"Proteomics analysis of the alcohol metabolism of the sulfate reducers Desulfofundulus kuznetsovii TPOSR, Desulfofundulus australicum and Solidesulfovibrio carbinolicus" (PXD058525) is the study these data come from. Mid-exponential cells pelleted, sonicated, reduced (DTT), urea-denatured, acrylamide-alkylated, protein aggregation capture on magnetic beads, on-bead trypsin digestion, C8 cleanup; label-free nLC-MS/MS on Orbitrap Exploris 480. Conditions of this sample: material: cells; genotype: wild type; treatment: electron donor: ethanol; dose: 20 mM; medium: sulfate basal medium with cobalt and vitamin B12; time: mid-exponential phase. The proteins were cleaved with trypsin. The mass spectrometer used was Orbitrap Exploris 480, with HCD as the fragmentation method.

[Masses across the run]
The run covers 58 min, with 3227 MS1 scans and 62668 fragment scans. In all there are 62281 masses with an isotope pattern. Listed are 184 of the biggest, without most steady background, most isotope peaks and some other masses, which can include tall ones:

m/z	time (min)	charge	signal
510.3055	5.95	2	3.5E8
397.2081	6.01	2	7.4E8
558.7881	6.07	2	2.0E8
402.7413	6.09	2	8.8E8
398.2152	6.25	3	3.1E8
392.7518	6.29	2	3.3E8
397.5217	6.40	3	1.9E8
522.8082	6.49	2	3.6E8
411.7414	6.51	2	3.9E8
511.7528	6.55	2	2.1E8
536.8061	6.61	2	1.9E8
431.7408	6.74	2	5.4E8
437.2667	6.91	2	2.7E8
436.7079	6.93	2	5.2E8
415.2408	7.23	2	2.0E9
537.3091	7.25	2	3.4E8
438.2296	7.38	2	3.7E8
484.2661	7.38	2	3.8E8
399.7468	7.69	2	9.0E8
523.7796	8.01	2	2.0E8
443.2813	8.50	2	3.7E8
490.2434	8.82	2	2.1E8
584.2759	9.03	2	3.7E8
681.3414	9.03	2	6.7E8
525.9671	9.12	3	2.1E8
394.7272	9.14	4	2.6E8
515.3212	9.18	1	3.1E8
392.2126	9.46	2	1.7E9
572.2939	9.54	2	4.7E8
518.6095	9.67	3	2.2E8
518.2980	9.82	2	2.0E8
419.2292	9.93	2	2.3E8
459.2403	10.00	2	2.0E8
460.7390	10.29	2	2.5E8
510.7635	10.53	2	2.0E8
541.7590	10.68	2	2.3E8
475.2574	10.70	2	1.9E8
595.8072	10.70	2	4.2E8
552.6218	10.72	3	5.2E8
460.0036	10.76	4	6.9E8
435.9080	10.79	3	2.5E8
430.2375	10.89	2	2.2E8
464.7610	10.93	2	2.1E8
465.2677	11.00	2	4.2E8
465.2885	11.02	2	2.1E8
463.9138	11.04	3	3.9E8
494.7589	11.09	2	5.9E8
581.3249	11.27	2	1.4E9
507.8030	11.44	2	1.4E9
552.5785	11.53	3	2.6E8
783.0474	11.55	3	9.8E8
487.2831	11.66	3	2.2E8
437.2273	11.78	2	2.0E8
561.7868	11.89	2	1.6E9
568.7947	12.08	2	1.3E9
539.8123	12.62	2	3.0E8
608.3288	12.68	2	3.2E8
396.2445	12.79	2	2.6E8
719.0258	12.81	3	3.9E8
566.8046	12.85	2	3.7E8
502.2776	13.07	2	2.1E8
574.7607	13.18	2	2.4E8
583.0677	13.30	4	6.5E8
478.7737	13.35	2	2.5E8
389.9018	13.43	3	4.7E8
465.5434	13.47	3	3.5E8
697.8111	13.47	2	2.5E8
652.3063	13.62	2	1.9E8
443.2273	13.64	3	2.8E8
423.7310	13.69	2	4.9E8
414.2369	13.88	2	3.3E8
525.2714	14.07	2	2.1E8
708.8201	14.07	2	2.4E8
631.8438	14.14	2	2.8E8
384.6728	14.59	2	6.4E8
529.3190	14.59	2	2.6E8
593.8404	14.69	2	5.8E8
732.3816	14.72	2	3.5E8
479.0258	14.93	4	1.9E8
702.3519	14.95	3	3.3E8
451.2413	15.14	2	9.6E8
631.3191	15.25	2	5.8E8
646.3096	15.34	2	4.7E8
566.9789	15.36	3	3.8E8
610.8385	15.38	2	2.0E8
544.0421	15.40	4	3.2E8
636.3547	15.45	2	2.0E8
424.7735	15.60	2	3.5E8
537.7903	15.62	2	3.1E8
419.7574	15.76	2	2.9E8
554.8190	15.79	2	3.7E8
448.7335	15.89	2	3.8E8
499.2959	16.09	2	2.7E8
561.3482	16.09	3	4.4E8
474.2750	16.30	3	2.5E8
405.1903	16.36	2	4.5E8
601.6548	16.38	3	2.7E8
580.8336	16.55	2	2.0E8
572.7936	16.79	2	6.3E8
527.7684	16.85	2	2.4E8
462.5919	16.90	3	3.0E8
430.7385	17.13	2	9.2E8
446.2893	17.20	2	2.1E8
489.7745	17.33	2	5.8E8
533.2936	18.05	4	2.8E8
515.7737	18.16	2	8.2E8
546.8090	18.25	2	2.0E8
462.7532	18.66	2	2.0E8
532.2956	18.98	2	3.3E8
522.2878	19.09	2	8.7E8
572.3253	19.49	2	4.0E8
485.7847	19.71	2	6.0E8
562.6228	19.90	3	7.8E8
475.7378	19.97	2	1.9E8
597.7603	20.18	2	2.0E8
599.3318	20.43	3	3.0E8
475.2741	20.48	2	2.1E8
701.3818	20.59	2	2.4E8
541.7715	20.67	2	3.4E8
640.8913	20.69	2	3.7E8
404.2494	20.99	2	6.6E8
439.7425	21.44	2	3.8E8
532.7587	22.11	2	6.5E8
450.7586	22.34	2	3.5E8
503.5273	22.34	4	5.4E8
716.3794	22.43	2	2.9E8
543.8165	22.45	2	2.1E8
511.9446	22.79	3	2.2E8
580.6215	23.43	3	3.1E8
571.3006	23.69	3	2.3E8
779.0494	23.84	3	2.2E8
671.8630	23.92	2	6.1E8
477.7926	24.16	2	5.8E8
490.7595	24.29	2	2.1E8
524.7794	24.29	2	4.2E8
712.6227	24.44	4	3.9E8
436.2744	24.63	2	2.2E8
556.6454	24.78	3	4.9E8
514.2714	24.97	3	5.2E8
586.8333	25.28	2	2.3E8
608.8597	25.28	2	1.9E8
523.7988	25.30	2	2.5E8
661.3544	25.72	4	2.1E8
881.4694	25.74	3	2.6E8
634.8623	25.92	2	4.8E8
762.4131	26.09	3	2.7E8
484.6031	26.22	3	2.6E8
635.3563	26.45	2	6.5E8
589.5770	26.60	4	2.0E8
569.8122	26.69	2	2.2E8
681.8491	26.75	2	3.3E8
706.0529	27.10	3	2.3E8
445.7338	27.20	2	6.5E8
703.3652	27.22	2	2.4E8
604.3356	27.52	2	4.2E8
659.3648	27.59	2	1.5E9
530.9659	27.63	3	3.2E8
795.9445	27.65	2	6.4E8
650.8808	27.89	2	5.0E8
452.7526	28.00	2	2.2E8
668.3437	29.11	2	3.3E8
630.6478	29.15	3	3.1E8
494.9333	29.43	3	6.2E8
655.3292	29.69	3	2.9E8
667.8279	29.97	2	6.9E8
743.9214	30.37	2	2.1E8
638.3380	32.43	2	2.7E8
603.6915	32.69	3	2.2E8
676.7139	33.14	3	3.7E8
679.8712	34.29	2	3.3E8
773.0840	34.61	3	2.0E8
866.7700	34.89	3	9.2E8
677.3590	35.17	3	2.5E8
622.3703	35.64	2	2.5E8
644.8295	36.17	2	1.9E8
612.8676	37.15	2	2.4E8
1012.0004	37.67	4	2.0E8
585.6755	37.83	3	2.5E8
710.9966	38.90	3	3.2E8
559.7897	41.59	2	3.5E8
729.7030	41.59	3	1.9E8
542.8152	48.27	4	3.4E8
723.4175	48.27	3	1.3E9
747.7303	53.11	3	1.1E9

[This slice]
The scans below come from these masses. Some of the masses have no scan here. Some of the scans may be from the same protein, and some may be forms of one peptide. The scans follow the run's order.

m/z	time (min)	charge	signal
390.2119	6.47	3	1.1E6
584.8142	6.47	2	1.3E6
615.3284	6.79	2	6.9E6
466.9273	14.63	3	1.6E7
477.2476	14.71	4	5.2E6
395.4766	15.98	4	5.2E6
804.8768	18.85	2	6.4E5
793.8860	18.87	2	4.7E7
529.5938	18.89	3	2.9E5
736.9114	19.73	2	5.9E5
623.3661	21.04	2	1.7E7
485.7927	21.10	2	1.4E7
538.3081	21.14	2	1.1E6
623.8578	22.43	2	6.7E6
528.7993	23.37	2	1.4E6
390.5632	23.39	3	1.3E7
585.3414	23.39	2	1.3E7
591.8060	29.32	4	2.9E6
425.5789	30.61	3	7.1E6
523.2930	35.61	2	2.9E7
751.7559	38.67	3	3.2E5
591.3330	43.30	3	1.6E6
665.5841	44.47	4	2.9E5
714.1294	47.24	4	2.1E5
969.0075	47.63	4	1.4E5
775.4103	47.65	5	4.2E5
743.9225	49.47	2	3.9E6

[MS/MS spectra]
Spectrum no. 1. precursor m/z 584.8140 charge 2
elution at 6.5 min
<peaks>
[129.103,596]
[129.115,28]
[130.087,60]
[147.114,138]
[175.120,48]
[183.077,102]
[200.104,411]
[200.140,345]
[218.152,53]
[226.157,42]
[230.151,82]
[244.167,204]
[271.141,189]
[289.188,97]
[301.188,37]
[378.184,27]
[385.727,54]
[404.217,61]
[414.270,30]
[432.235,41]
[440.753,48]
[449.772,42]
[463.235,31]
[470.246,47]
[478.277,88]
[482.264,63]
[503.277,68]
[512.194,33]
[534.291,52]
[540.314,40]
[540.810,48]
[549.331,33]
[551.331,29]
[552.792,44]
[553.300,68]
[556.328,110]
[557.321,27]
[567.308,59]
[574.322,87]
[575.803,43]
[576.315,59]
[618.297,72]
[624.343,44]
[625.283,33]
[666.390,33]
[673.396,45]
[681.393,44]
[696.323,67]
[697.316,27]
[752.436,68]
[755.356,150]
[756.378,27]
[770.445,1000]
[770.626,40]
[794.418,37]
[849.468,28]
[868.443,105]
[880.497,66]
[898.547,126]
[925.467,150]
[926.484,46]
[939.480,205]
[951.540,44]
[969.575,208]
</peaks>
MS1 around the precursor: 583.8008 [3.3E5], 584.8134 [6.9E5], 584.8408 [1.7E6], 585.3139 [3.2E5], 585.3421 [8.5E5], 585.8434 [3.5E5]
Interpreted peaks:
147.114 y1 +K
244.167 y2 +P
432.235 y4 +GM
618.297 y6 +DA
755.356 y7 +H
378.184 y7 2+
868.443 y8 +L
939.480 y9 +A
470.246 y9 2+
534.291 y10 2+ +K
230.151 b2 +TK
301.188 b3 +A
414.270 b4 +L
551.331 b5 +H
794.418 b8 +DAG
925.467 b9 +M
463.235 b9 2+
129.103 y1-H2O
130.087 y1-NH3
226.157 y2-H2O
575.803 precursor-H2O 2+
Putative peptide: TKALHDAGMPK
Est. probability: 99%
Further peaks fit a co-eluting peptide: AQAKPVAVDAAK/2 at m/z 584.84, with b2 200.104, y2 218.152, b3 271.141, y3 289.188, y4 404.217, y6 574.322, y7 673.396, y8 770.445, b9 880.497, y9 898.547, b10 951.540, y10 969.575

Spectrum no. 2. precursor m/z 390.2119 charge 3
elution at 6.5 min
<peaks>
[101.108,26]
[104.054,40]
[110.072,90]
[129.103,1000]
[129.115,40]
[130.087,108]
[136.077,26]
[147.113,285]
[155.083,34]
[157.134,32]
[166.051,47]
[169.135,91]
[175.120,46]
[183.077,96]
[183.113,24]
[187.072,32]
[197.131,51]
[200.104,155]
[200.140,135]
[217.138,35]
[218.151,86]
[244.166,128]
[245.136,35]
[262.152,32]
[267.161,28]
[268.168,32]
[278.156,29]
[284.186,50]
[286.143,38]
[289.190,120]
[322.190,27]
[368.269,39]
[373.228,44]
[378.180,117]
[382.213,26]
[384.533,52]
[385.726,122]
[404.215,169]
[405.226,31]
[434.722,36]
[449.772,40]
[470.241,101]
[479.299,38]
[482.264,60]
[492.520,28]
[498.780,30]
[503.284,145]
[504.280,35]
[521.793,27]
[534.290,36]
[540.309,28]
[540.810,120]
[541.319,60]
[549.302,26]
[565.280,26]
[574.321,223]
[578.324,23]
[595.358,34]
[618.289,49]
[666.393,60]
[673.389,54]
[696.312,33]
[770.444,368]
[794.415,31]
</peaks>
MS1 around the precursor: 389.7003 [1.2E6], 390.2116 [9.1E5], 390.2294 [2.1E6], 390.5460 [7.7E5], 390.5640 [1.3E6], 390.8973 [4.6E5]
The same neutral mass as scan 1, at another charge and at about the same time. Shared peaks include that scan's b8, y1, y2, y6, y7 2+, y9 2+ and y10 2+.
Interpreted peaks:
147.113 y1 +K
244.166 y2 +P
618.289 y6
378.180 y7 2+ +H
434.722 y8 2+ +L
470.241 y9 2+ +A
534.290 y10 2+ +K
794.415 b8
129.103 y1-H2O
130.087 y1-NH3
267.161 b5-H2O 2+
384.533 precursor-NH3 3+
322.190 internal-ALH
101.108 Imm-K
104.054 Imm-M
110.072 Imm-H
Putative peptide: TKALHDAGMPK
Est. probability: 99%
Further peaks fit a co-eluting peptide: AQAKPVAVDAAK/3 at m/z 390.23, with b2 200.104, y2 218.151, y3 289.190, y4 404.215, y5 503.284, y6 574.321, b6 595.358, b7 666.393, y7 673.389, y8 770.444

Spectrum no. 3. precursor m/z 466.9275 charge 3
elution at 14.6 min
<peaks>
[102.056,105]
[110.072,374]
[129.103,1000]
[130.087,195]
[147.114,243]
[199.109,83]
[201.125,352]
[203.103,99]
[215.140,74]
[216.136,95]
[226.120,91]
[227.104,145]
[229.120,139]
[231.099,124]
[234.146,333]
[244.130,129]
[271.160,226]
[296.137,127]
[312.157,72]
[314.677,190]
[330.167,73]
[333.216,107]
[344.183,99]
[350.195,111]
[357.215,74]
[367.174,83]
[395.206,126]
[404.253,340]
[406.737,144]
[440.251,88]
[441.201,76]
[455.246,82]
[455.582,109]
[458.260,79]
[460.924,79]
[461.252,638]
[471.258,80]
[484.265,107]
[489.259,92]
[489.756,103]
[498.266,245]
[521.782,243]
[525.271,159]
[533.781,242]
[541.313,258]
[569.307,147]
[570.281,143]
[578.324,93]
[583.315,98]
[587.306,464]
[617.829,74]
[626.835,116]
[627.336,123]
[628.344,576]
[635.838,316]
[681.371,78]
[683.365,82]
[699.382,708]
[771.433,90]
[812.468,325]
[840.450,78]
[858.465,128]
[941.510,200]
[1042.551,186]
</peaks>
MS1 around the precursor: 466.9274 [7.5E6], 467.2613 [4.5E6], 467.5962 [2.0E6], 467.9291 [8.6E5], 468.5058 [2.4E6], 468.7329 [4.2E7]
Interpreted peaks:
147.114 y1 +K
234.146 y2 +S
333.216 y3 +V
404.253 y4 +A
541.313 y5 +H
271.160 y5 2+
628.344 y6 +S
314.677 y6 2+
699.382 y7 +A
350.195 y7 2+
812.468 y8 +L
406.737 y8 2+
941.510 y9 +E
471.258 y9 2+
1042.551 y10 +T
521.782 y10 2+
578.324 y11 2+ +L
635.838 y12 2+ +D
244.130 b2 +KD
357.215 b3 +L
458.260 b4 +T
587.306 b5 +E
771.433 b7 +LA
858.465 b8 +S
498.266 b9 2+ +H
533.781 b10 2+ +A
583.315 b11 2+ +V
626.835 b12 2+ +S
129.103 y1-H2O
130.087 y1-NH3
681.371 y7-H2O
226.120 b2-H2O
227.104 b2-NH3
440.251 b4-H2O
570.281 b5-NH3
683.365 b6-NH3
840.450 b8-H2O
489.259 b9-H2O 2+
489.756 b9-NH3 2+
525.271 b10-NH3 2+
617.829 b12-H2O 2+
216.136 a2
460.924 precursor-H2O 3+
461.252 precursor-NH3 3+
201.125 internal-DL-CO
203.103 internal-TE-CO
215.140 internal-LT
229.120 internal-DL
231.099 internal-TE
296.137 internal-ASH
312.157 internal-DLT-H2O
330.167 internal-DLT
344.183 internal-LTE
367.174 internal-ASHA
395.206 internal-SHAV
102.056 Imm-E
110.072 Imm-H
627.336 b12 2+ iso1
Putative peptide: KDLTELASHAVSK
Est. probability: 99%

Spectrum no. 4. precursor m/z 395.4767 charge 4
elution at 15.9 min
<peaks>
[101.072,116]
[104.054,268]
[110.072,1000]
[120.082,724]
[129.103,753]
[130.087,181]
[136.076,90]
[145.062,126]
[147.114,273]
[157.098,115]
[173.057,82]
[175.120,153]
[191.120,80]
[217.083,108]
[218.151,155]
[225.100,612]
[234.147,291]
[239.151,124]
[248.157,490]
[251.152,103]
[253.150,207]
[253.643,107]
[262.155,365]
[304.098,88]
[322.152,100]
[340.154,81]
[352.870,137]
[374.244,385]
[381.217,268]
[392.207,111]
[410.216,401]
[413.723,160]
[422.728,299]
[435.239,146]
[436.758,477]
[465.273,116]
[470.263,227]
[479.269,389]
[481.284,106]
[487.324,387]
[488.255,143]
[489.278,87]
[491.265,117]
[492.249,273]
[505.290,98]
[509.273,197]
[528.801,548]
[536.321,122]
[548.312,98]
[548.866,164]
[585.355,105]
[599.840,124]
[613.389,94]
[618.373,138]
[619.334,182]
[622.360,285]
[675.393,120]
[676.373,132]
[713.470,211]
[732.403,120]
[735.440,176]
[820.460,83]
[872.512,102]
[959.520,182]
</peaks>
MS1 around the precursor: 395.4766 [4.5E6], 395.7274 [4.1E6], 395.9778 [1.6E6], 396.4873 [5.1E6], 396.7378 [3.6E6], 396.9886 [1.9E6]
Interpreted peaks:
147.114 y1 +K
234.147 y2 +S
381.217 y3 +F
509.273 y4 +Q
622.360 y5 +L
735.440 y6 +L
872.512 y7 +H
436.758 y7 2+
959.520 y8 +S
528.801 y9 2+ +P
352.870 y9 3+
481.284 y13 3+
225.100 b2 +HS
410.216 b4 +GK
262.155 b5 2+ +L
422.728 b8 2+ +PSH
479.269 b9 2+ +L
599.840 b11 2+ +LQ
129.103 y1-H2O
130.087 y1-NH3
491.265 y4-H2O
492.249 y4-NH3
392.207 b4-H2O
505.290 b5-H2O
253.150 b5-H2O 2+
253.643 b5-NH3 2+
413.723 b8-H2O 2+
470.263 b9-H2O 2+
145.062 internal-SG
251.152 internal-HL
322.152 internal-PSH
435.239 internal-LPSH
101.072 Imm-Q
110.072 Imm-H
120.082 Imm-F
Putative peptide: HSGKLPSHLLQFSK
Est. probability: 99%

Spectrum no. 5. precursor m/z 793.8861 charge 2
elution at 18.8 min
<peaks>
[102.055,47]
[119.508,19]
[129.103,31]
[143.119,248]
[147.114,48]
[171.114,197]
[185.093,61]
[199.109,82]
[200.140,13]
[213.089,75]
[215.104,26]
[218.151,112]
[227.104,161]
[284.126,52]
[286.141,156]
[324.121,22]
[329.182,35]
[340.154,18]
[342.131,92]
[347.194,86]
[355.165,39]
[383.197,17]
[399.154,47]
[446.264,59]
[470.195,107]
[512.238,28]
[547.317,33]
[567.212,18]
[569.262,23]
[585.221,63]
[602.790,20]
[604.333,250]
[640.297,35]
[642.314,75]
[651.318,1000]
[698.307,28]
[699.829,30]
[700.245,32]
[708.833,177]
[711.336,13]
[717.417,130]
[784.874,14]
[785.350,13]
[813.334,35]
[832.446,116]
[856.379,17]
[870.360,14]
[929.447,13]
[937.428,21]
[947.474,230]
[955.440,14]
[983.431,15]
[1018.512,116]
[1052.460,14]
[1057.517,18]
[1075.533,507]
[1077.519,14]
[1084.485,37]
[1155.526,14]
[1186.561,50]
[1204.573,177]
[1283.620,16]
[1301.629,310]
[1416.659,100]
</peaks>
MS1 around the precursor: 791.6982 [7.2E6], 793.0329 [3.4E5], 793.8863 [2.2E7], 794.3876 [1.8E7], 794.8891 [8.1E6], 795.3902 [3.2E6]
Interpreted peaks:
147.114 y1 +K
218.151 y2 +A
347.194 y3 +E
446.264 y4 +V
547.317 y5 +T
604.333 y6 +G
717.417 y7 +I
832.446 y8 +D
947.474 y9 +D
1018.512 y10 +A
1075.533 y11 +G
1204.573 y12 +E
602.790 y12 2+
1301.629 y13 +P
651.318 y13 2+
1416.659 y14 +D
708.833 y14 2+
171.114 b2 +AV
286.141 b3 +D
383.197 b4 +P
512.238 b5 +E
569.262 b6 +G
640.297 b7 +A
870.360 b9 +DD
983.431 b10 +I
129.103 y1-H2O
200.140 y2-H2O
329.182 y3-H2O
1057.517 y11-H2O
1186.561 y12-H2O
1283.620 y13-H2O
642.314 y13-H2O 2+
699.829 y14-H2O 2+
143.119 a2
955.440 a10
784.874 precursor-H2O 2+
185.093 internal-DP-CO
199.109 internal-PE-CO
213.089 internal-DP
215.104 internal-VD
227.104 internal-PE
284.126 internal-PEG
324.121 internal-DPE-H2O
342.131 internal-DPE
355.165 internal-PEGA
399.154 internal-DPEG
470.195 internal-PEGAD
585.221 internal-PEGADD
102.055 Imm-E
Putative peptide: AVDPEGADDIGTVEAK
Est. probability: 99%

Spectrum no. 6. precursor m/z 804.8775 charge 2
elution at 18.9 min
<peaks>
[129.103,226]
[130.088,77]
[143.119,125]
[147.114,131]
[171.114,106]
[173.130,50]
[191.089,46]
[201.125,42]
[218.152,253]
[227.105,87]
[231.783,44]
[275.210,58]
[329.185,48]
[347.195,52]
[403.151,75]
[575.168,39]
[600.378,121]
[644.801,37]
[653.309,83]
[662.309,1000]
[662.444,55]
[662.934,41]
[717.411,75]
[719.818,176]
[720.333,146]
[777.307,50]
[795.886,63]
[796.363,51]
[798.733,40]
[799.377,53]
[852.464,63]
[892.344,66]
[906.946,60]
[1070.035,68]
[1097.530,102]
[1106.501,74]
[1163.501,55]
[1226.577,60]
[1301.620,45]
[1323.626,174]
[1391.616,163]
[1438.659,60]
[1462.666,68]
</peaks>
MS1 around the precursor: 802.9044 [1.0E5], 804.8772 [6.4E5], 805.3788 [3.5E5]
Against scan 5, the neutral mass is about 21.98 Da heavier. Shared peaks include that scan's b2, y1, y2, y3 and y7. Moved by the same mass, divided by the ion's charge: scan 5's b9 to 892.344, y11 to 1097.530, y12 to 1226.577, y13 to 1323.626, y13 2+ to 662.309.
Interpreted peaks:
147.114 y1 +K
218.152 y2 +A
347.195 y3 +E
717.411 y7
1097.530 y11
1226.577 y12 +E
1323.626 y13 +P
662.309 y13 2+
1438.659 y14 +D
719.818 y14 2+
171.114 b2 +AV
777.307 b8
892.344 b9 +D
1163.501 b12 +IGT
1391.616 b14 +VE
1462.666 b15 +A
129.103 y1-H2O
130.088 y1-NH3
201.125 y2-NH3
329.185 y3-H2O
653.309 y13-H2O 2+
143.119 a2
795.886 precursor-H2O 2+
796.363 precursor-NH3 2+
227.105 internal-PE
Putative peptide: AVDPEGADDIGTVEAK, carrying a sodium ion in place of a proton (+21.982 Da) at an undetermined site
Est. probability: 90%

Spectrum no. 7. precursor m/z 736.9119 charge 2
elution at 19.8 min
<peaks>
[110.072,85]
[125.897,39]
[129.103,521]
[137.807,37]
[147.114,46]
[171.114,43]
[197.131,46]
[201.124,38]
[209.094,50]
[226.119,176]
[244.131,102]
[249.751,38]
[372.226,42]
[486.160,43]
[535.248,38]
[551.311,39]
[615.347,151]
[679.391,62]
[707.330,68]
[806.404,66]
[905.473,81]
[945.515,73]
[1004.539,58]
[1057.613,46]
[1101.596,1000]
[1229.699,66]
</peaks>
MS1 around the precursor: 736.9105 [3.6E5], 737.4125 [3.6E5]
Interpreted peaks:
707.330 y5
806.404 y6 +V
905.473 y7 +V
1004.539 y8 +V
1101.596 y9 +P
1229.699 y10 +K
615.347 y10 2+
679.391 y11 2+ +K
244.131 b2 +DK
372.226 b3 +K
226.119 b2-H2O
197.131 internal-PV
Putative peptide: DKKPVVVWNMTR
Est. probability: 99%

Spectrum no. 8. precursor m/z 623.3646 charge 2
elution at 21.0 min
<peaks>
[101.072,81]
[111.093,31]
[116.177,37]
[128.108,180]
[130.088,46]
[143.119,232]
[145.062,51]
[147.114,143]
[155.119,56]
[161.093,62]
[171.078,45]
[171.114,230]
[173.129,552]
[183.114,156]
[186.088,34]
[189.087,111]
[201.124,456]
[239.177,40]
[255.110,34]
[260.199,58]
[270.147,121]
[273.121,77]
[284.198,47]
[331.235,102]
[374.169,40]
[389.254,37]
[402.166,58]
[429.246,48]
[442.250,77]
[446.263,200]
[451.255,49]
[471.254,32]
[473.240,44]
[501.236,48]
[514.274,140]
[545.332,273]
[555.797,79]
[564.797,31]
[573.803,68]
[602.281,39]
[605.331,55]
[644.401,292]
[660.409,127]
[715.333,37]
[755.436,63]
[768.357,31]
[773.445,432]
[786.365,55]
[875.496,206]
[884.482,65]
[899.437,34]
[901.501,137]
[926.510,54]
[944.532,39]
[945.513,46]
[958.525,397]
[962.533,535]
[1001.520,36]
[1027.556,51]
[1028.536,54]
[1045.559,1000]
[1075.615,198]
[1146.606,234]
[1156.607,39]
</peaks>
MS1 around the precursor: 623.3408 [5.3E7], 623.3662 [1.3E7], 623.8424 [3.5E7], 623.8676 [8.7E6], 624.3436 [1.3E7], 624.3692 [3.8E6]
Interpreted peaks:
389.254 y3 +ITR
660.409 y6 +GTL
875.496 y8 +TN
962.533 y9 +S
1075.615 y10 +I
171.114 b2 +AV
284.198 b3 +I
429.246 y8-H2O 2+
944.532 y9-H2O
945.513 y9-NH3
143.119 a2
255.110 internal-TNG-H2O
273.121 internal-TNG
374.169 internal-TNGT
Putative peptide: AVISTNGTLITR
Est. probability: 90%
Further peaks fit a co-eluting peptide: VTSGQEVVDAIK/2 at m/z 623.34, with y1 147.114, b2 201.124, y2 260.199, y3 331.235, y4 446.263, b5 473.240, y5 545.332, b6 602.281, y6 644.401, y7 773.445, y8 901.501, y9 958.525, y10 1045.559, y11 1146.606

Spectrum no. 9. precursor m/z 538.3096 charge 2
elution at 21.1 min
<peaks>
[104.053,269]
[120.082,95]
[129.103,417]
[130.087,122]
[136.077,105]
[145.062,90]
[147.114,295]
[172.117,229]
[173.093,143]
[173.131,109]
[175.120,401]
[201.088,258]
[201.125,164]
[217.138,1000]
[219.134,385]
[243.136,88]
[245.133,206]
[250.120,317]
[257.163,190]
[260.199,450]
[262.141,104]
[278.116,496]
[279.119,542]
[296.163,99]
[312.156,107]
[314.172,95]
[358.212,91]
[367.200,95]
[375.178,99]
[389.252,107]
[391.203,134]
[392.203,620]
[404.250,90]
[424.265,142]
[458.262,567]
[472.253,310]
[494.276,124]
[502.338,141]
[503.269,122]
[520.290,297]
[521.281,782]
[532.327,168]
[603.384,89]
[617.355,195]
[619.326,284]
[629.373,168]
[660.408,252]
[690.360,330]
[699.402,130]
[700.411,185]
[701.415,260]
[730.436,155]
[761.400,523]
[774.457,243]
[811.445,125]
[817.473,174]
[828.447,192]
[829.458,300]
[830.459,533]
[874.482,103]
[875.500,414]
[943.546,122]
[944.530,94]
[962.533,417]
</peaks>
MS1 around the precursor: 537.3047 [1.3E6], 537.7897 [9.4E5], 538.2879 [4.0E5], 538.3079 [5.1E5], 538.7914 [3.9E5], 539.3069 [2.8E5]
Compared with scan 8, this peptide measures about 170.11 Da lighter. Shared peaks include that scan's y3, y6, y8 and y9.
Interpreted peaks:
175.120 y1 +R
389.252 y3 +IT
502.338 y4 +L
603.384 y5 +T
660.408 y6 +G
774.457 y7 +N
875.500 y8 +T
962.533 y9 +S
201.125 b2 +IS
944.530 y9-H2O
173.131 a2
Putative peptide: ISTNGTLITR
Est. probability: 99%

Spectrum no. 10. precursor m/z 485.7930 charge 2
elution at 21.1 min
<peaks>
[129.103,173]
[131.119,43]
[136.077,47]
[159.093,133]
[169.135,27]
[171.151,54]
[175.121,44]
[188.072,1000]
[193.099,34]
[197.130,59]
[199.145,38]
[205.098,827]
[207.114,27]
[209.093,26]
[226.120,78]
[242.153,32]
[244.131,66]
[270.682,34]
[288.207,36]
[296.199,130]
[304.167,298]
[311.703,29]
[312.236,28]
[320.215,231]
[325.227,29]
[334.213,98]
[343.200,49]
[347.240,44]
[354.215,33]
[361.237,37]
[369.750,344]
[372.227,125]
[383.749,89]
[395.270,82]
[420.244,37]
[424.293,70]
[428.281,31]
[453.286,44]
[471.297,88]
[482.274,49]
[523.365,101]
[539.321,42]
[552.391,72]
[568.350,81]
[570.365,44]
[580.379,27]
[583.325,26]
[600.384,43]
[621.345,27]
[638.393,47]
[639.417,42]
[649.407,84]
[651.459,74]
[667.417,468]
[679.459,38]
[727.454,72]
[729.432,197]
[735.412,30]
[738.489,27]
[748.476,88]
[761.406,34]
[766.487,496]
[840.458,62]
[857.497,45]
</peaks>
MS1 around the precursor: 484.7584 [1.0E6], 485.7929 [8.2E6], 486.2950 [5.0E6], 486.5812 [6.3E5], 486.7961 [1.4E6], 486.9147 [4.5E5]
Compared with scan 7, this peptide measures about 502.24 Da lighter. Shared peaks include scan 7's b2 and b3. Shifted by that mass, divided by the ion's charge: scan 7's y5 to 205.098 (y1 here), y6 to 304.167 (y2 here), y10 to 727.454 (y6 here), y11 2+ to 428.281 (y7 2+ here).
Interpreted peaks:
205.098 y1 +W
304.167 y2 +V
727.454 y6
428.281 y7 2+ +K
244.131 b2 +DK
372.227 b3 +K
568.350 b5 +PV
667.417 b6 +V
334.213 b6 2+
766.487 b7 +V
383.749 b7 2+
226.120 b2-H2O
354.215 b3-H2O
649.407 b6-H2O
748.476 b7-H2O
738.489 a7
169.135 internal-PV-CO
171.151 internal-VV-CO
197.130 internal-PV
199.145 internal-VV
296.199 internal-PVV
325.227 internal-KPV
395.270 internal-PVVV
424.293 internal-KPVV
159.093 Imm-W
Putative peptide: DKKPVVVW
Est. probability: 95%

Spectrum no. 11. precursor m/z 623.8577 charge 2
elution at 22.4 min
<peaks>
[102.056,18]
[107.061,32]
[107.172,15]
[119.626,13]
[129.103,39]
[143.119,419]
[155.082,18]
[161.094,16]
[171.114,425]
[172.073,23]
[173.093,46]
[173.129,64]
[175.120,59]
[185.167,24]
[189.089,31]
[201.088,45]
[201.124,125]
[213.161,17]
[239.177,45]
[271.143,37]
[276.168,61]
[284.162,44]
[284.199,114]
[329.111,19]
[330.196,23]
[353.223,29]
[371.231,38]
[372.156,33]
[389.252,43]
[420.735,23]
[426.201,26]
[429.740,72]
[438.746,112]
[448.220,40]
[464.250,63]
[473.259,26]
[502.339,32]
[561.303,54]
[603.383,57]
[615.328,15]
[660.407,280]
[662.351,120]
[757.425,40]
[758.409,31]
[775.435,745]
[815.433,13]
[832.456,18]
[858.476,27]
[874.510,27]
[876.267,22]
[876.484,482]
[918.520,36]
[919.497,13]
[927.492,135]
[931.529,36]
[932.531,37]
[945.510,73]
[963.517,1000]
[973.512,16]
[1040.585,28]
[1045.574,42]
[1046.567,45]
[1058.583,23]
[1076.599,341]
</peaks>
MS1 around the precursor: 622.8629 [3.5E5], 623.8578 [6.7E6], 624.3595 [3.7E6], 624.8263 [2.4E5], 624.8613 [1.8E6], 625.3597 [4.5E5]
Relative to scan 8, the neutral mass is about 0.99 Da heavier. The peaks in common include scan 8's b2, b3, y3 and y6. Shifted by that mass: scan 8's y8 to 876.484, y9 to 963.517, y10 to 1076.599.
Interpreted peaks:
175.120 y1 +R
276.168 y2 +T
389.252 y3 +I
502.339 y4 +L
603.383 y5 +T
660.407 y6 +G
775.435 y7 +N(+0.98)
876.484 y8 +T
438.746 y8 2+
963.517 y9 +S
1076.599 y10 +I
171.114 b2 +AV
284.199 b3 +I
371.231 b4 +S
757.425 y7-H2O
758.409 y7-NH3
858.476 y8-H2O
429.740 y8-H2O 2+
945.510 y9-H2O
473.259 y9-H2O 2+
1058.583 y10-H2O
353.223 b4-H2O
143.119 a2
161.094 internal-ST-CO
173.129 internal-IS-CO
185.167 internal-VI-CO
189.089 internal-ST
201.124 internal-IS
213.161 internal-VI
Putative peptide: AVISTN(+0.98)GTLITR
Est. probability: 99%

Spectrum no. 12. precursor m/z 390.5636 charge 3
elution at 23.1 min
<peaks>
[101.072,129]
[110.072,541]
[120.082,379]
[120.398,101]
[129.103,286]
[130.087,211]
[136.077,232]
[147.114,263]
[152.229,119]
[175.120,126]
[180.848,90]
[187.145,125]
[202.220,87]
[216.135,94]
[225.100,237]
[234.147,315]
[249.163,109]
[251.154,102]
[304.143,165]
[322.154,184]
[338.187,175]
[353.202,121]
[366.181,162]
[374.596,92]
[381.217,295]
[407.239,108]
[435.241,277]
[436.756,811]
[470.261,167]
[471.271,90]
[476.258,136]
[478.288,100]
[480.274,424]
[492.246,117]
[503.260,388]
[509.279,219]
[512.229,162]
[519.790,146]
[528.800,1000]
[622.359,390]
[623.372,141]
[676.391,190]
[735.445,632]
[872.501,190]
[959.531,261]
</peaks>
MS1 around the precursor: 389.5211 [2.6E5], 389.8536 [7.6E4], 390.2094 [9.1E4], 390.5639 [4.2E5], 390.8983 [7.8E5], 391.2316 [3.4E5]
Compared with scan 4, this peptide measures about 409.21 Da lighter. The peaks in common include that scan's y3, y4, y5, y6, y7, y7 2+, y8 and y9 2+.
Interpreted peaks:
147.114 y1 +K
234.147 y2 +S
381.217 y3 +F
509.279 y4 +Q
622.359 y5 +L
735.445 y6 +L
872.501 y7 +H
436.756 y7 2+
959.531 y8 +S
480.274 y8 2+
528.800 y9 2+ +P
435.241 b4
129.103 y1-H2O
130.087 y1-NH3
216.135 y2-H2O
492.246 y4-NH3
471.271 y8-H2O 2+
519.790 y9-H2O 2+
225.100 internal-SH
251.154 internal-HL
304.143 internal-PSH-H2O
322.154 internal-PSH
338.187 internal-SHL
476.258 internal-LQFS
101.072 Imm-Q
110.072 Imm-H
120.082 Imm-F
Putative peptide: LPSHLLQFSK
Est. probability: 99%

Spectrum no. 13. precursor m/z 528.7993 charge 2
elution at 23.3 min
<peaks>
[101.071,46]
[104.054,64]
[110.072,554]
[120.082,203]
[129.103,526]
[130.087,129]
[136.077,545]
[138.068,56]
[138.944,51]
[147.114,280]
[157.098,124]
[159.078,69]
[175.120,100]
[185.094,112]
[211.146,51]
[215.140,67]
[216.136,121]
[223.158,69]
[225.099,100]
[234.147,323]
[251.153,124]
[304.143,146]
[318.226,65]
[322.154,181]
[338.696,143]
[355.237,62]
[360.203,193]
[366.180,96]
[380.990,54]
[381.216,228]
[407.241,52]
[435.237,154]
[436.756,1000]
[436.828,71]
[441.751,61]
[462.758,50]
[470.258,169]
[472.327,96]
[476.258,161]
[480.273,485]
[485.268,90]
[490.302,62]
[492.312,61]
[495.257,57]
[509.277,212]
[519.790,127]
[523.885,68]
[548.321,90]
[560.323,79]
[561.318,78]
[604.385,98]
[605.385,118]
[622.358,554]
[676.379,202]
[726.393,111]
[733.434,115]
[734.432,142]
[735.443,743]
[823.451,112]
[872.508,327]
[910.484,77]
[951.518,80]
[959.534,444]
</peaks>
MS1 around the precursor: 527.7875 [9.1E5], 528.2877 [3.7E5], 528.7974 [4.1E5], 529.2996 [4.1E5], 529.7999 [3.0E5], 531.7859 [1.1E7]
Against scan 12, this peptide measures about 113.08 Da lighter. The two peak together, so the shorter may have broken off the longer in the ion source. The peaks in common include scan 12's y3, y4, y5, y6, y7, y7 2+, y8 and y8 2+. Moved by the same mass: scan 12's b4 to 322.154 (b3 here).
Interpreted peaks:
147.114 y1 +K
234.147 y2 +S
381.216 y3 +F
509.277 y4 +Q
622.358 y5 +L
735.443 y6 +L
872.508 y7 +H
436.756 y7 2+
959.534 y8 +S
480.273 y8 2+
185.094 b2 +PS
322.154 b3 +H
435.237 b4 +L
548.321 b5 +L
676.379 b6 +Q
338.696 b6 2+
823.451 b7 +F
910.484 b8 +S
129.103 y1-H2O
130.087 y1-NH3
216.136 y2-H2O
304.143 b3-H2O
157.098 a2
407.241 a4
519.790 precursor-H2O 2+
223.158 internal-HL-CO
225.099 internal-SH
251.153 internal-HL
355.237 internal-LLQ
101.071 Imm-Q
110.072 Imm-H
120.082 Imm-F
Putative peptide: PSHLLQFSK
Est. probability: 99%

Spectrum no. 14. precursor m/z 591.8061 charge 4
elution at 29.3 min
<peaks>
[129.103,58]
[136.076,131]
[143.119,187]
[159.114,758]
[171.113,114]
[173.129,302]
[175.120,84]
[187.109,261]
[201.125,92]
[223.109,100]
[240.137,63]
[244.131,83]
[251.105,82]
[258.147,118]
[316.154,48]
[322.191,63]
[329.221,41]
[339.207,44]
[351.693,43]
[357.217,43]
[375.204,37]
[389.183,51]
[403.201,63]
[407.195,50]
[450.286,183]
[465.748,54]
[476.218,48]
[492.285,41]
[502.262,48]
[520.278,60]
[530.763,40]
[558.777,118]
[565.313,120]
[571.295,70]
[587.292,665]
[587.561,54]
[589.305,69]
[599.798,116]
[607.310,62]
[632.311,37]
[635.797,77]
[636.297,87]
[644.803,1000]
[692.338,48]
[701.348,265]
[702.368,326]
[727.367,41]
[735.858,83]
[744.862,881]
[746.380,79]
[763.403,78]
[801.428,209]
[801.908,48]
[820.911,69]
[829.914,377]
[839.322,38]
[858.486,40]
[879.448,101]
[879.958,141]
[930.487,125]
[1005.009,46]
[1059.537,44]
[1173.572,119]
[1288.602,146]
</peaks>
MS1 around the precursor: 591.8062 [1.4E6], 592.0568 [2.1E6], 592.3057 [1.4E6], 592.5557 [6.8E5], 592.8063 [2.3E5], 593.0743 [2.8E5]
Interpreted peaks:
175.120 y1 +R
322.191 y2 +F
450.286 y3 +K
565.313 y4 +D
702.368 y5 +H
351.693 y5 2+
930.487 y7 +EV
465.748 y7 2+
1059.537 y8 +E
558.777 y9 2+ +G
1173.572 y10 +G
587.292 y10 2+
1288.602 y11 +D
644.803 y11 2+
701.348 y12 2+ +L
744.862 y13 2+ +S
829.914 y15 2+ +GI
879.448 y16 2+ +V
187.109 b2 +SV
244.131 b3 +G
357.217 b4 +L
607.310 b6 +SY
763.403 b8 +VG
635.797 y11-H2O 2+
636.297 y11-NH3 2+
692.338 y12-H2O 2+
735.858 y13-H2O 2+
820.911 y15-H2O 2+
339.207 b4-H2O
589.305 b6-H2O
858.486 b9-H2O
159.114 a2
329.221 a4
143.119 internal-GL-CO
171.113 internal-GL
173.129 internal-LS-CO
201.125 internal-LS
223.109 internal-SY-CO
240.137 internal-GLS-H2O
251.105 internal-SY
258.147 internal-GLS
316.154 internal-SLD
407.195 internal-SYVG
136.076 Imm-Y
879.958 y16 2+ iso1
Putative peptide: SVGLSYVGISLDGGEEVHDKFR
Est. probability: 99%

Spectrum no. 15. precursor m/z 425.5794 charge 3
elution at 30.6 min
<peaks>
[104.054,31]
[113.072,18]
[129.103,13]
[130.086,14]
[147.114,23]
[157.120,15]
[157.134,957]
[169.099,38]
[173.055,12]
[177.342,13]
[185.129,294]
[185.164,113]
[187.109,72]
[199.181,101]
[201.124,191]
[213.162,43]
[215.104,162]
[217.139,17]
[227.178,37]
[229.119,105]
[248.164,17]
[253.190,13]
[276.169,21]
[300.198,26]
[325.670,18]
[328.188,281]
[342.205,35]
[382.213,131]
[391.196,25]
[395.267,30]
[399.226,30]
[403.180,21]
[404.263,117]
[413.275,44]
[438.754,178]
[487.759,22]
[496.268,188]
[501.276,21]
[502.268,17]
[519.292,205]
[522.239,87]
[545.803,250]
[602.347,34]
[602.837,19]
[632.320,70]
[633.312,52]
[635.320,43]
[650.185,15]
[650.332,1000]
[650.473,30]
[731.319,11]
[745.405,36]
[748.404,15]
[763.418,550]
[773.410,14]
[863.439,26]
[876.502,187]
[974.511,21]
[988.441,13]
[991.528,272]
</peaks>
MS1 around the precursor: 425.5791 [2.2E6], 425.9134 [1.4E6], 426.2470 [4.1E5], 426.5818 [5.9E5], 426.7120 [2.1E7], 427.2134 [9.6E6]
Interpreted peaks:
147.114 y1 +K
248.164 y2 +T
404.263 y3 +R
519.292 y4 +D
650.332 y5 +M
325.670 y5 2+
763.418 y6 +I
382.213 y6 2+
876.502 y7 +L
438.754 y7 2+
991.528 y8 +D
496.268 y8 2+
545.803 y9 2+ +V
602.347 y10 2+ +L
185.129 b2 +AL
399.226 b4 +VD
129.103 y1-H2O
130.086 y1-NH3
501.276 y4-H2O
502.268 y4-NH3
632.320 y5-H2O
633.312 y5-NH3
745.405 y6-H2O
974.511 y8-NH3
487.759 y8-NH3 2+
157.134 a2
185.164 internal-LV-CO
187.109 internal-VD-CO
199.181 internal-LI-CO
201.124 internal-DL-CO
213.162 internal-LV
215.104 internal-VD
227.178 internal-LI
229.119 internal-DL
328.188 internal-LVD
342.205 internal-DLI
403.180 internal-MDR
104.054 Imm-M
Putative peptide: ALVDLIMDRTK
Est. probability: 99%

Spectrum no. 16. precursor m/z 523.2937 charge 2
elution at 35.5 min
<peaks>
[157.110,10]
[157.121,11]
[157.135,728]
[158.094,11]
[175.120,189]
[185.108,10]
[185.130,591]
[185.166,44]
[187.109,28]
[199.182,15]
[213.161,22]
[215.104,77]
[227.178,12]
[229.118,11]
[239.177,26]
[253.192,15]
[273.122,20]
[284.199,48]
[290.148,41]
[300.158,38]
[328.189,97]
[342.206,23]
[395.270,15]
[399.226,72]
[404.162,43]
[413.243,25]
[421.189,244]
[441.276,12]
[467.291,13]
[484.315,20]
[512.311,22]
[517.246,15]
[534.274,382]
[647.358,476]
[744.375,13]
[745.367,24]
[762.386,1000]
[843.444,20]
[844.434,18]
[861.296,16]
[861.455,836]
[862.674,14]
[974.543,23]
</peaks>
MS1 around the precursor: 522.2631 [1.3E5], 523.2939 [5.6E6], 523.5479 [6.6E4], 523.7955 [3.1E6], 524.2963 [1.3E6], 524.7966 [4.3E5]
Against scan 15, this peptide measures about 229.14 Da lighter. Recurring here: scan 15's b2 and b4. Shifted by that mass: scan 15's y3 to 175.120 (y1 here), y4 to 290.148 (y2 here), y5 to 421.189 (y3 here), y6 to 534.274 (y4 here), y7 to 647.358 (y5 here).
Interpreted peaks:
175.120 y1 +R
290.148 y2 +D
421.189 y3 +M
534.274 y4 +I
647.358 y5 +L
762.386 y6 +D
861.455 y7 +V
974.543 y8 +L
185.130 b2 +AL
284.199 b3 +V
399.226 b4 +D
512.311 b5 +L
157.110 y1-H2O
158.094 y1-NH3
273.122 y2-NH3
404.162 y3-NH3
517.246 y4-NH3
744.375 y6-H2O
843.444 y7-H2O
844.434 y7-NH3
157.135 a2
484.315 a5
185.166 internal-LV-CO
187.109 internal-VD-CO
199.182 internal-LI-CO
213.161 internal-LV
215.104 internal-VD
227.178 internal-LI
229.118 internal-DL
328.189 internal-LVD
342.206 internal-DLI
441.276 internal-LVDL
Putative peptide: ALVDLIMDR
Est. probability: 99%

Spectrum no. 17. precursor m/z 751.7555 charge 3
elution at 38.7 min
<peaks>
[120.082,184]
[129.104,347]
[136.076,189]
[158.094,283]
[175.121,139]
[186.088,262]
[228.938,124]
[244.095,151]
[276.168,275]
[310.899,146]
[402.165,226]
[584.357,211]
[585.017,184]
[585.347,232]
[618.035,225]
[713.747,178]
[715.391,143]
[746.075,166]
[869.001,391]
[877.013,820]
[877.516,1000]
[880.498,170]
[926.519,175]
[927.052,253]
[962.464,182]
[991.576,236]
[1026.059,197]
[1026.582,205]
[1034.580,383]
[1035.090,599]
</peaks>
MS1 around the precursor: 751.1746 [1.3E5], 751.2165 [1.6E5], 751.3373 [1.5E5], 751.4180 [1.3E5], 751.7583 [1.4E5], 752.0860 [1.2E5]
Interpreted peaks:
175.121 y1 +R
584.357 y9 2+
715.391 y11 2+ +FD
877.013 y14 2+ +PLL
1034.580 y17 2+ +SEV
186.088 b2 +NA
402.165 b4 +SE
1026.059 y17-NH3 2+
158.094 a2
746.075 precursor-NH3 3+
120.082 Imm-F
877.516 y14 2+ iso1
1035.090 y17 2+ iso1
Putative peptide: NASEVPLLFDLLREREVPR
Est. probability: 90%

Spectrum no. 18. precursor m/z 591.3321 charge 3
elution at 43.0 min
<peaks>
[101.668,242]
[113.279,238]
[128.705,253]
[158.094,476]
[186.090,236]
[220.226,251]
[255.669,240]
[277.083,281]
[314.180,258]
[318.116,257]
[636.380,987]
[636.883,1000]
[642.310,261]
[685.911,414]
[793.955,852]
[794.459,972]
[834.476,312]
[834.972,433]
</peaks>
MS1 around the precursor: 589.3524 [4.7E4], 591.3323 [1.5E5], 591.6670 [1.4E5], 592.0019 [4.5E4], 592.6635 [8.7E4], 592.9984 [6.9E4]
Compared with scan 17, the neutral mass is about 481.27 Da lighter. Shared peaks include that scan's b2. Moved by the same mass, divided by the ion's charge: scan 17's y14 2+ to 636.380 (y10 2+ here), y17 2+ to 793.955 (y13 2+ here).
Interpreted peaks:
636.380 y10 2+
685.911 y11 2+ +V
793.955 y13 2+ +SE
186.090 b2 +NA
158.094 a2
636.883 y10 2+ iso1
794.459 y13 2+ iso1
Putative peptide: NASEVPLLFDLLRER
Est. probability: 60%

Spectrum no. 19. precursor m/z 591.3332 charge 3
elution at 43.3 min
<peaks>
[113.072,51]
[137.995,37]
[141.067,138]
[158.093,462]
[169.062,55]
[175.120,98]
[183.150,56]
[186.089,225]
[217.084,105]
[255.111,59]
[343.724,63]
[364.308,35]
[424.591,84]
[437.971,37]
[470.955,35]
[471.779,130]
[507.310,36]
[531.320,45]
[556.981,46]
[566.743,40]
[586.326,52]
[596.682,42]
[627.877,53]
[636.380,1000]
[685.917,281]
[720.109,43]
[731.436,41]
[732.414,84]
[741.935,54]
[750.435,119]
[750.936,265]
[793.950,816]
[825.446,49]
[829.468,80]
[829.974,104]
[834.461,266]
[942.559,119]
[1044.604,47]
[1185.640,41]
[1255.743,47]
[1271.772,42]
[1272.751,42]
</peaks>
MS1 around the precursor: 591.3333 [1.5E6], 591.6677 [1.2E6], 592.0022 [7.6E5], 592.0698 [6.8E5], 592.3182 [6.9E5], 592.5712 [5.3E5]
Relative to scan 17, this peptide measures about 481.27 Da lighter. Shared peaks include scan 17's b2 and y1. Moved by the same mass, divided by the ion's charge: that scan's y9 2+ to 343.724 (y5 2+ here), y14 2+ to 636.380 (y10 2+ here), y17 2+ to 793.950 (y13 2+ here).
Interpreted peaks:
175.120 y1 +R
343.724 y5 2+
1271.772 y10
636.380 y10 2+
685.917 y11 2+ +V
750.435 y12 2+ +E
793.950 y13 2+ +S
829.468 y14 2+ +A
186.089 b2 +NA
1044.604 y8-NH3
169.062 b2-NH3
255.111 b3-H2O
158.093 a2
217.084 internal-SE
586.326 internal-PLLFD
829.974 y14 2+ iso1
Putative peptide: NASEVPLLFDLLRER
Est. probability: 99%

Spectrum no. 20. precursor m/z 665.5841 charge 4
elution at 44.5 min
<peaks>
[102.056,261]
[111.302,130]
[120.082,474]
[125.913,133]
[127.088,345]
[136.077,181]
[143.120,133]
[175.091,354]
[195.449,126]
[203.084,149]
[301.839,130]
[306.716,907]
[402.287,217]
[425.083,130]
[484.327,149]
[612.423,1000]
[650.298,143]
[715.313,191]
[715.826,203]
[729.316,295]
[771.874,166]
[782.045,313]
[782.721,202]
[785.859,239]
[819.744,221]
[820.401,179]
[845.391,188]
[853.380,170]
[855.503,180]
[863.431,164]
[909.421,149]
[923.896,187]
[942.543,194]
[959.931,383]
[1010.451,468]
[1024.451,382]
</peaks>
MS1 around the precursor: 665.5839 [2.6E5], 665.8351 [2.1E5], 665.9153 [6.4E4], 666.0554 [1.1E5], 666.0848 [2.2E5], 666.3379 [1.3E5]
Interpreted peaks:
402.287 y3 +VRK
612.423 y5 +PL
306.716 y5 2+
855.503 y8 +GGE
942.543 y9 +S
782.045 y22 3+
819.744 y23 3+ +I
863.431 y24 3+ +M
203.084 b2 +AM
175.091 a2
102.056 Imm-E
120.082 Imm-F
136.077 Imm-Y
Putative peptide: AMIDDLAAYGAPVMLFSGGEPLVRK with a calcium ion in place of two protons (+37.947 Da) (unlocalised)
Est. probability: 40%

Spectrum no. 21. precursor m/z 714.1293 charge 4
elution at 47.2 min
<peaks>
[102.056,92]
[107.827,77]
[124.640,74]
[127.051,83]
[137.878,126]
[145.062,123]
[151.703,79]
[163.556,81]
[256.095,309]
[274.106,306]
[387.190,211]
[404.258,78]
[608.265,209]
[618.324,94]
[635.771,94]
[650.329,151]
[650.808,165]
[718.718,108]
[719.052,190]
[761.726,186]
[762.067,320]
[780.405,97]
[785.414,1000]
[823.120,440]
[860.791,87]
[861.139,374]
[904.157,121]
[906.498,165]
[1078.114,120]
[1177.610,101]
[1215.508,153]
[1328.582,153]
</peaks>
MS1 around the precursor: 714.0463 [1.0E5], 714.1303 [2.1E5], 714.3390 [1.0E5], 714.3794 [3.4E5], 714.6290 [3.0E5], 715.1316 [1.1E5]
Interpreted peaks:
404.258 y3 +RTK
650.329 y5 +MD
718.718 y19 3+
761.726 y20 3+ +E
1177.610 y21 2+ +A
785.414 y21 3+
823.120 y22 3+ +I
860.791 y23 3+ +L
145.062 b2 +GS
274.106 b3 +E
387.190 b4 +L
127.051 b2-H2O
256.095 b3-H2O
102.056 Imm-E
719.052 y19 3+ iso1
762.067 y20 3+ iso1
Putative peptide: GSELIAEDLDHAATRALVDLIMDRTK
Est. probability: 90%

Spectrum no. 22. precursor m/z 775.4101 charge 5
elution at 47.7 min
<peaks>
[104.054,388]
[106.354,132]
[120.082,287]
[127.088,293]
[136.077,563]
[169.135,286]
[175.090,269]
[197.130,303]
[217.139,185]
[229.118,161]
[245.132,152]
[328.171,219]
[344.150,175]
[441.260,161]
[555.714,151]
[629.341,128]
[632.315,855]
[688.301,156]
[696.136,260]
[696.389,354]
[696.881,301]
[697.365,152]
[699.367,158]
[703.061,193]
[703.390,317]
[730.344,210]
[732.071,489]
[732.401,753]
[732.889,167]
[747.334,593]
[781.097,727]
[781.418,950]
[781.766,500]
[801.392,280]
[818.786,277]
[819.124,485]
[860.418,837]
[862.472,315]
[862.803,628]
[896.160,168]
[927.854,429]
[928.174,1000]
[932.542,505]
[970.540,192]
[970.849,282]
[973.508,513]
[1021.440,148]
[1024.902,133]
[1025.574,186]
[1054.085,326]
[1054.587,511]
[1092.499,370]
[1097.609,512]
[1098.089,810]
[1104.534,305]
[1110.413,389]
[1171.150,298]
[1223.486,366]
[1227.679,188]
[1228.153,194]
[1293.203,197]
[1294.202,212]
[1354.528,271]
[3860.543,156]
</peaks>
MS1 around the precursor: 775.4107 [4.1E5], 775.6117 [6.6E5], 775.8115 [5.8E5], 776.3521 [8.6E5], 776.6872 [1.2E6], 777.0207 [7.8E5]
Interpreted peaks:
699.367 y7
932.542 y17 2+
1025.574 y19 2+ +GE
1054.085 y20 2+ +G
703.061 y20 3+
1097.609 y21 2+ +S
732.071 y21 3+
1171.150 y22 2+ +F
781.097 y22 3+
1227.679 y23 2+ +L
818.786 y23 3+
1293.203 y24 2+ +M
862.472 y24 3+
927.854 y26 3+ +PV
970.540 y28 3+ +GA
1024.902 y29 3+ +Y
730.344 b7
801.392 b8 +A
1092.499 b11 +YGA
175.090 a2
328.171 internal-PVM
344.150 internal-IDD
104.054 Imm-M
120.082 Imm-F
136.077 Imm-Y
703.390 y20 3+ iso1
732.401 y21 3+ iso1
819.124 y23 3+ iso1
862.803 y24 3+ iso1
1054.587 y20 2+ iso1
Putative peptide: AMIDDLAAYGAPVMLFSGGEPLVRKDLTELASHAVSK
Est. probability: 90%

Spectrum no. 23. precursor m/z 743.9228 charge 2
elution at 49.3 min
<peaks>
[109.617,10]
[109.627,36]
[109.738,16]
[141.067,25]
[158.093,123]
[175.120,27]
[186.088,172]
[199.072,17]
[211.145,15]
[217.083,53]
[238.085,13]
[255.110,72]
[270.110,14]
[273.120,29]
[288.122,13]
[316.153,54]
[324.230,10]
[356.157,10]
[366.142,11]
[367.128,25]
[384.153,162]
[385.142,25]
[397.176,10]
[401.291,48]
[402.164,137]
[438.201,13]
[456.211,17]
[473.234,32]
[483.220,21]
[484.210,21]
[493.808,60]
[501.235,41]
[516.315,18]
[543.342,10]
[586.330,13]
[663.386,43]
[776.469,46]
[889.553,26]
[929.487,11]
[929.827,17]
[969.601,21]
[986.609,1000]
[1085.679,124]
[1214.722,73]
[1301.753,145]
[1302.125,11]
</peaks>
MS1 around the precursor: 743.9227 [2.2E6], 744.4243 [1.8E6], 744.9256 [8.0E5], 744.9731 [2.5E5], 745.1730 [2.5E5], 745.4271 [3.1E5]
Compared with scan 19, the neutral mass is about 285.15 Da lighter. Recurring here: scan 19's b2 and y1. Shifted by that mass, divided by the ion's charge: that scan's y10 to 986.609 (y8 here), y10 2+ to 493.808 (y8 2+ here), y11 2+ to 543.342 (y9 2+ here).
Interpreted peaks:
175.120 y1 +R
401.291 y3 +LL
516.315 y4 +D
663.386 y5 +F
776.469 y6 +L
889.553 y7 +L
986.609 y8 +P
493.808 y8 2+
1085.679 y9 +V
543.342 y9 2+
1214.722 y10 +E
1301.753 y11 +S
186.088 b2 +NA
273.120 b3 +S
402.164 b4 +E
501.235 b5 +V
255.110 b3-H2O
384.153 b4-H2O
385.142 b4-NH3
483.220 b5-H2O
484.210 b5-NH3
158.093 a2
473.234 a5
199.072 internal-SE-H2O
211.145 internal-PL
217.083 internal-SE
270.110 internal-ASE-H2O
288.122 internal-ASE
316.153 internal-SEV
324.230 internal-PLL
586.330 internal-PLLFD
Putative peptide: NASEVPLLFDLLR
Est. probability: 99%

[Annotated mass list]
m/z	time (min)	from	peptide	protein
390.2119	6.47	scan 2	TKALHDAGMPK	ahbC
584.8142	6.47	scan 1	TKALHDAGMPK	ahbC
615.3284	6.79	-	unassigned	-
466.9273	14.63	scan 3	KDLTELASHAVSK	ahbC
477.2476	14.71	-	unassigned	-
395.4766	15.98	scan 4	HSGKLPSHLLQFSK	ahbC
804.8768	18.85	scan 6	AVDPEGADDIGTVEAK and a sodium ion in place of a proton (+21.982 Da), position not fixed by the fragments	ahbC
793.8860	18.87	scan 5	AVDPEGADDIGTVEAK	ahbC
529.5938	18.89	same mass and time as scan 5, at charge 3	AVDPEGADDIGTVEAK	ahbC
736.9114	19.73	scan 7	DKKPVVVWNMTR	ahbC
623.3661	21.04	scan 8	AVISTNGTLITR	ahbC
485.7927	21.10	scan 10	DKKPVVVW	ahbC
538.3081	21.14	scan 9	ISTNGTLITR	ahbC
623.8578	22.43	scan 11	AVISTN(+0.98)GTLITR	ahbC
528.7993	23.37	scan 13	PSHLLQFSK	ahbC
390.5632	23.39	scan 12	LPSHLLQFSK	ahbC
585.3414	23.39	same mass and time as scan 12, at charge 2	LPSHLLQFSK	ahbC
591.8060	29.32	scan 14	SVGLSYVGISLDGGEEVHDKFR	ahbC
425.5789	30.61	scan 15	ALVDLIMDRTK	ahbC
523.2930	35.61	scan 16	ALVDLIMDR	ahbC
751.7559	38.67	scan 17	NASEVPLLFDLLREREVPR	ahbC
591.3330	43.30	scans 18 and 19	NASEVPLLFDLLRER	ahbC
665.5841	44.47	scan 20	AMIDDLAAYGAPVMLFSGGEPLVRK, carrying a calcium ion in place of two protons (+37.947 Da) at an undetermined site (only a guess)	ahbC, if the peptide is right
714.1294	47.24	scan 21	GSELIAEDLDHAATRALVDLIMDRTK	ahbC
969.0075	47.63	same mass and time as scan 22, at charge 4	AMIDDLAAYGAPVMLFSGGEPLVRKDLTELASHAVSK	ahbC
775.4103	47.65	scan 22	AMIDDLAAYGAPVMLFSGGEPLVRKDLTELASHAVSK	ahbC
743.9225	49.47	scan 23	NASEVPLLFDLLR	ahbC

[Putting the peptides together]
- Scans 1, 2, 3, 4, 5, 6, 7, 8, 9, 10, 11, 12, 13, 14, 15, 16, 17, 19, 21, 22 and 23: 18 peptides of Pre-heme d1 synthase (ahbC, A0A4V0YR99, Solidesulfovibrio carbinolicus). These scans cover residues 23-48, 61-113, 117-128, 136-157, 190-208 and 220-254 of its 395 residues. Scans 18 and 20 may belong here too.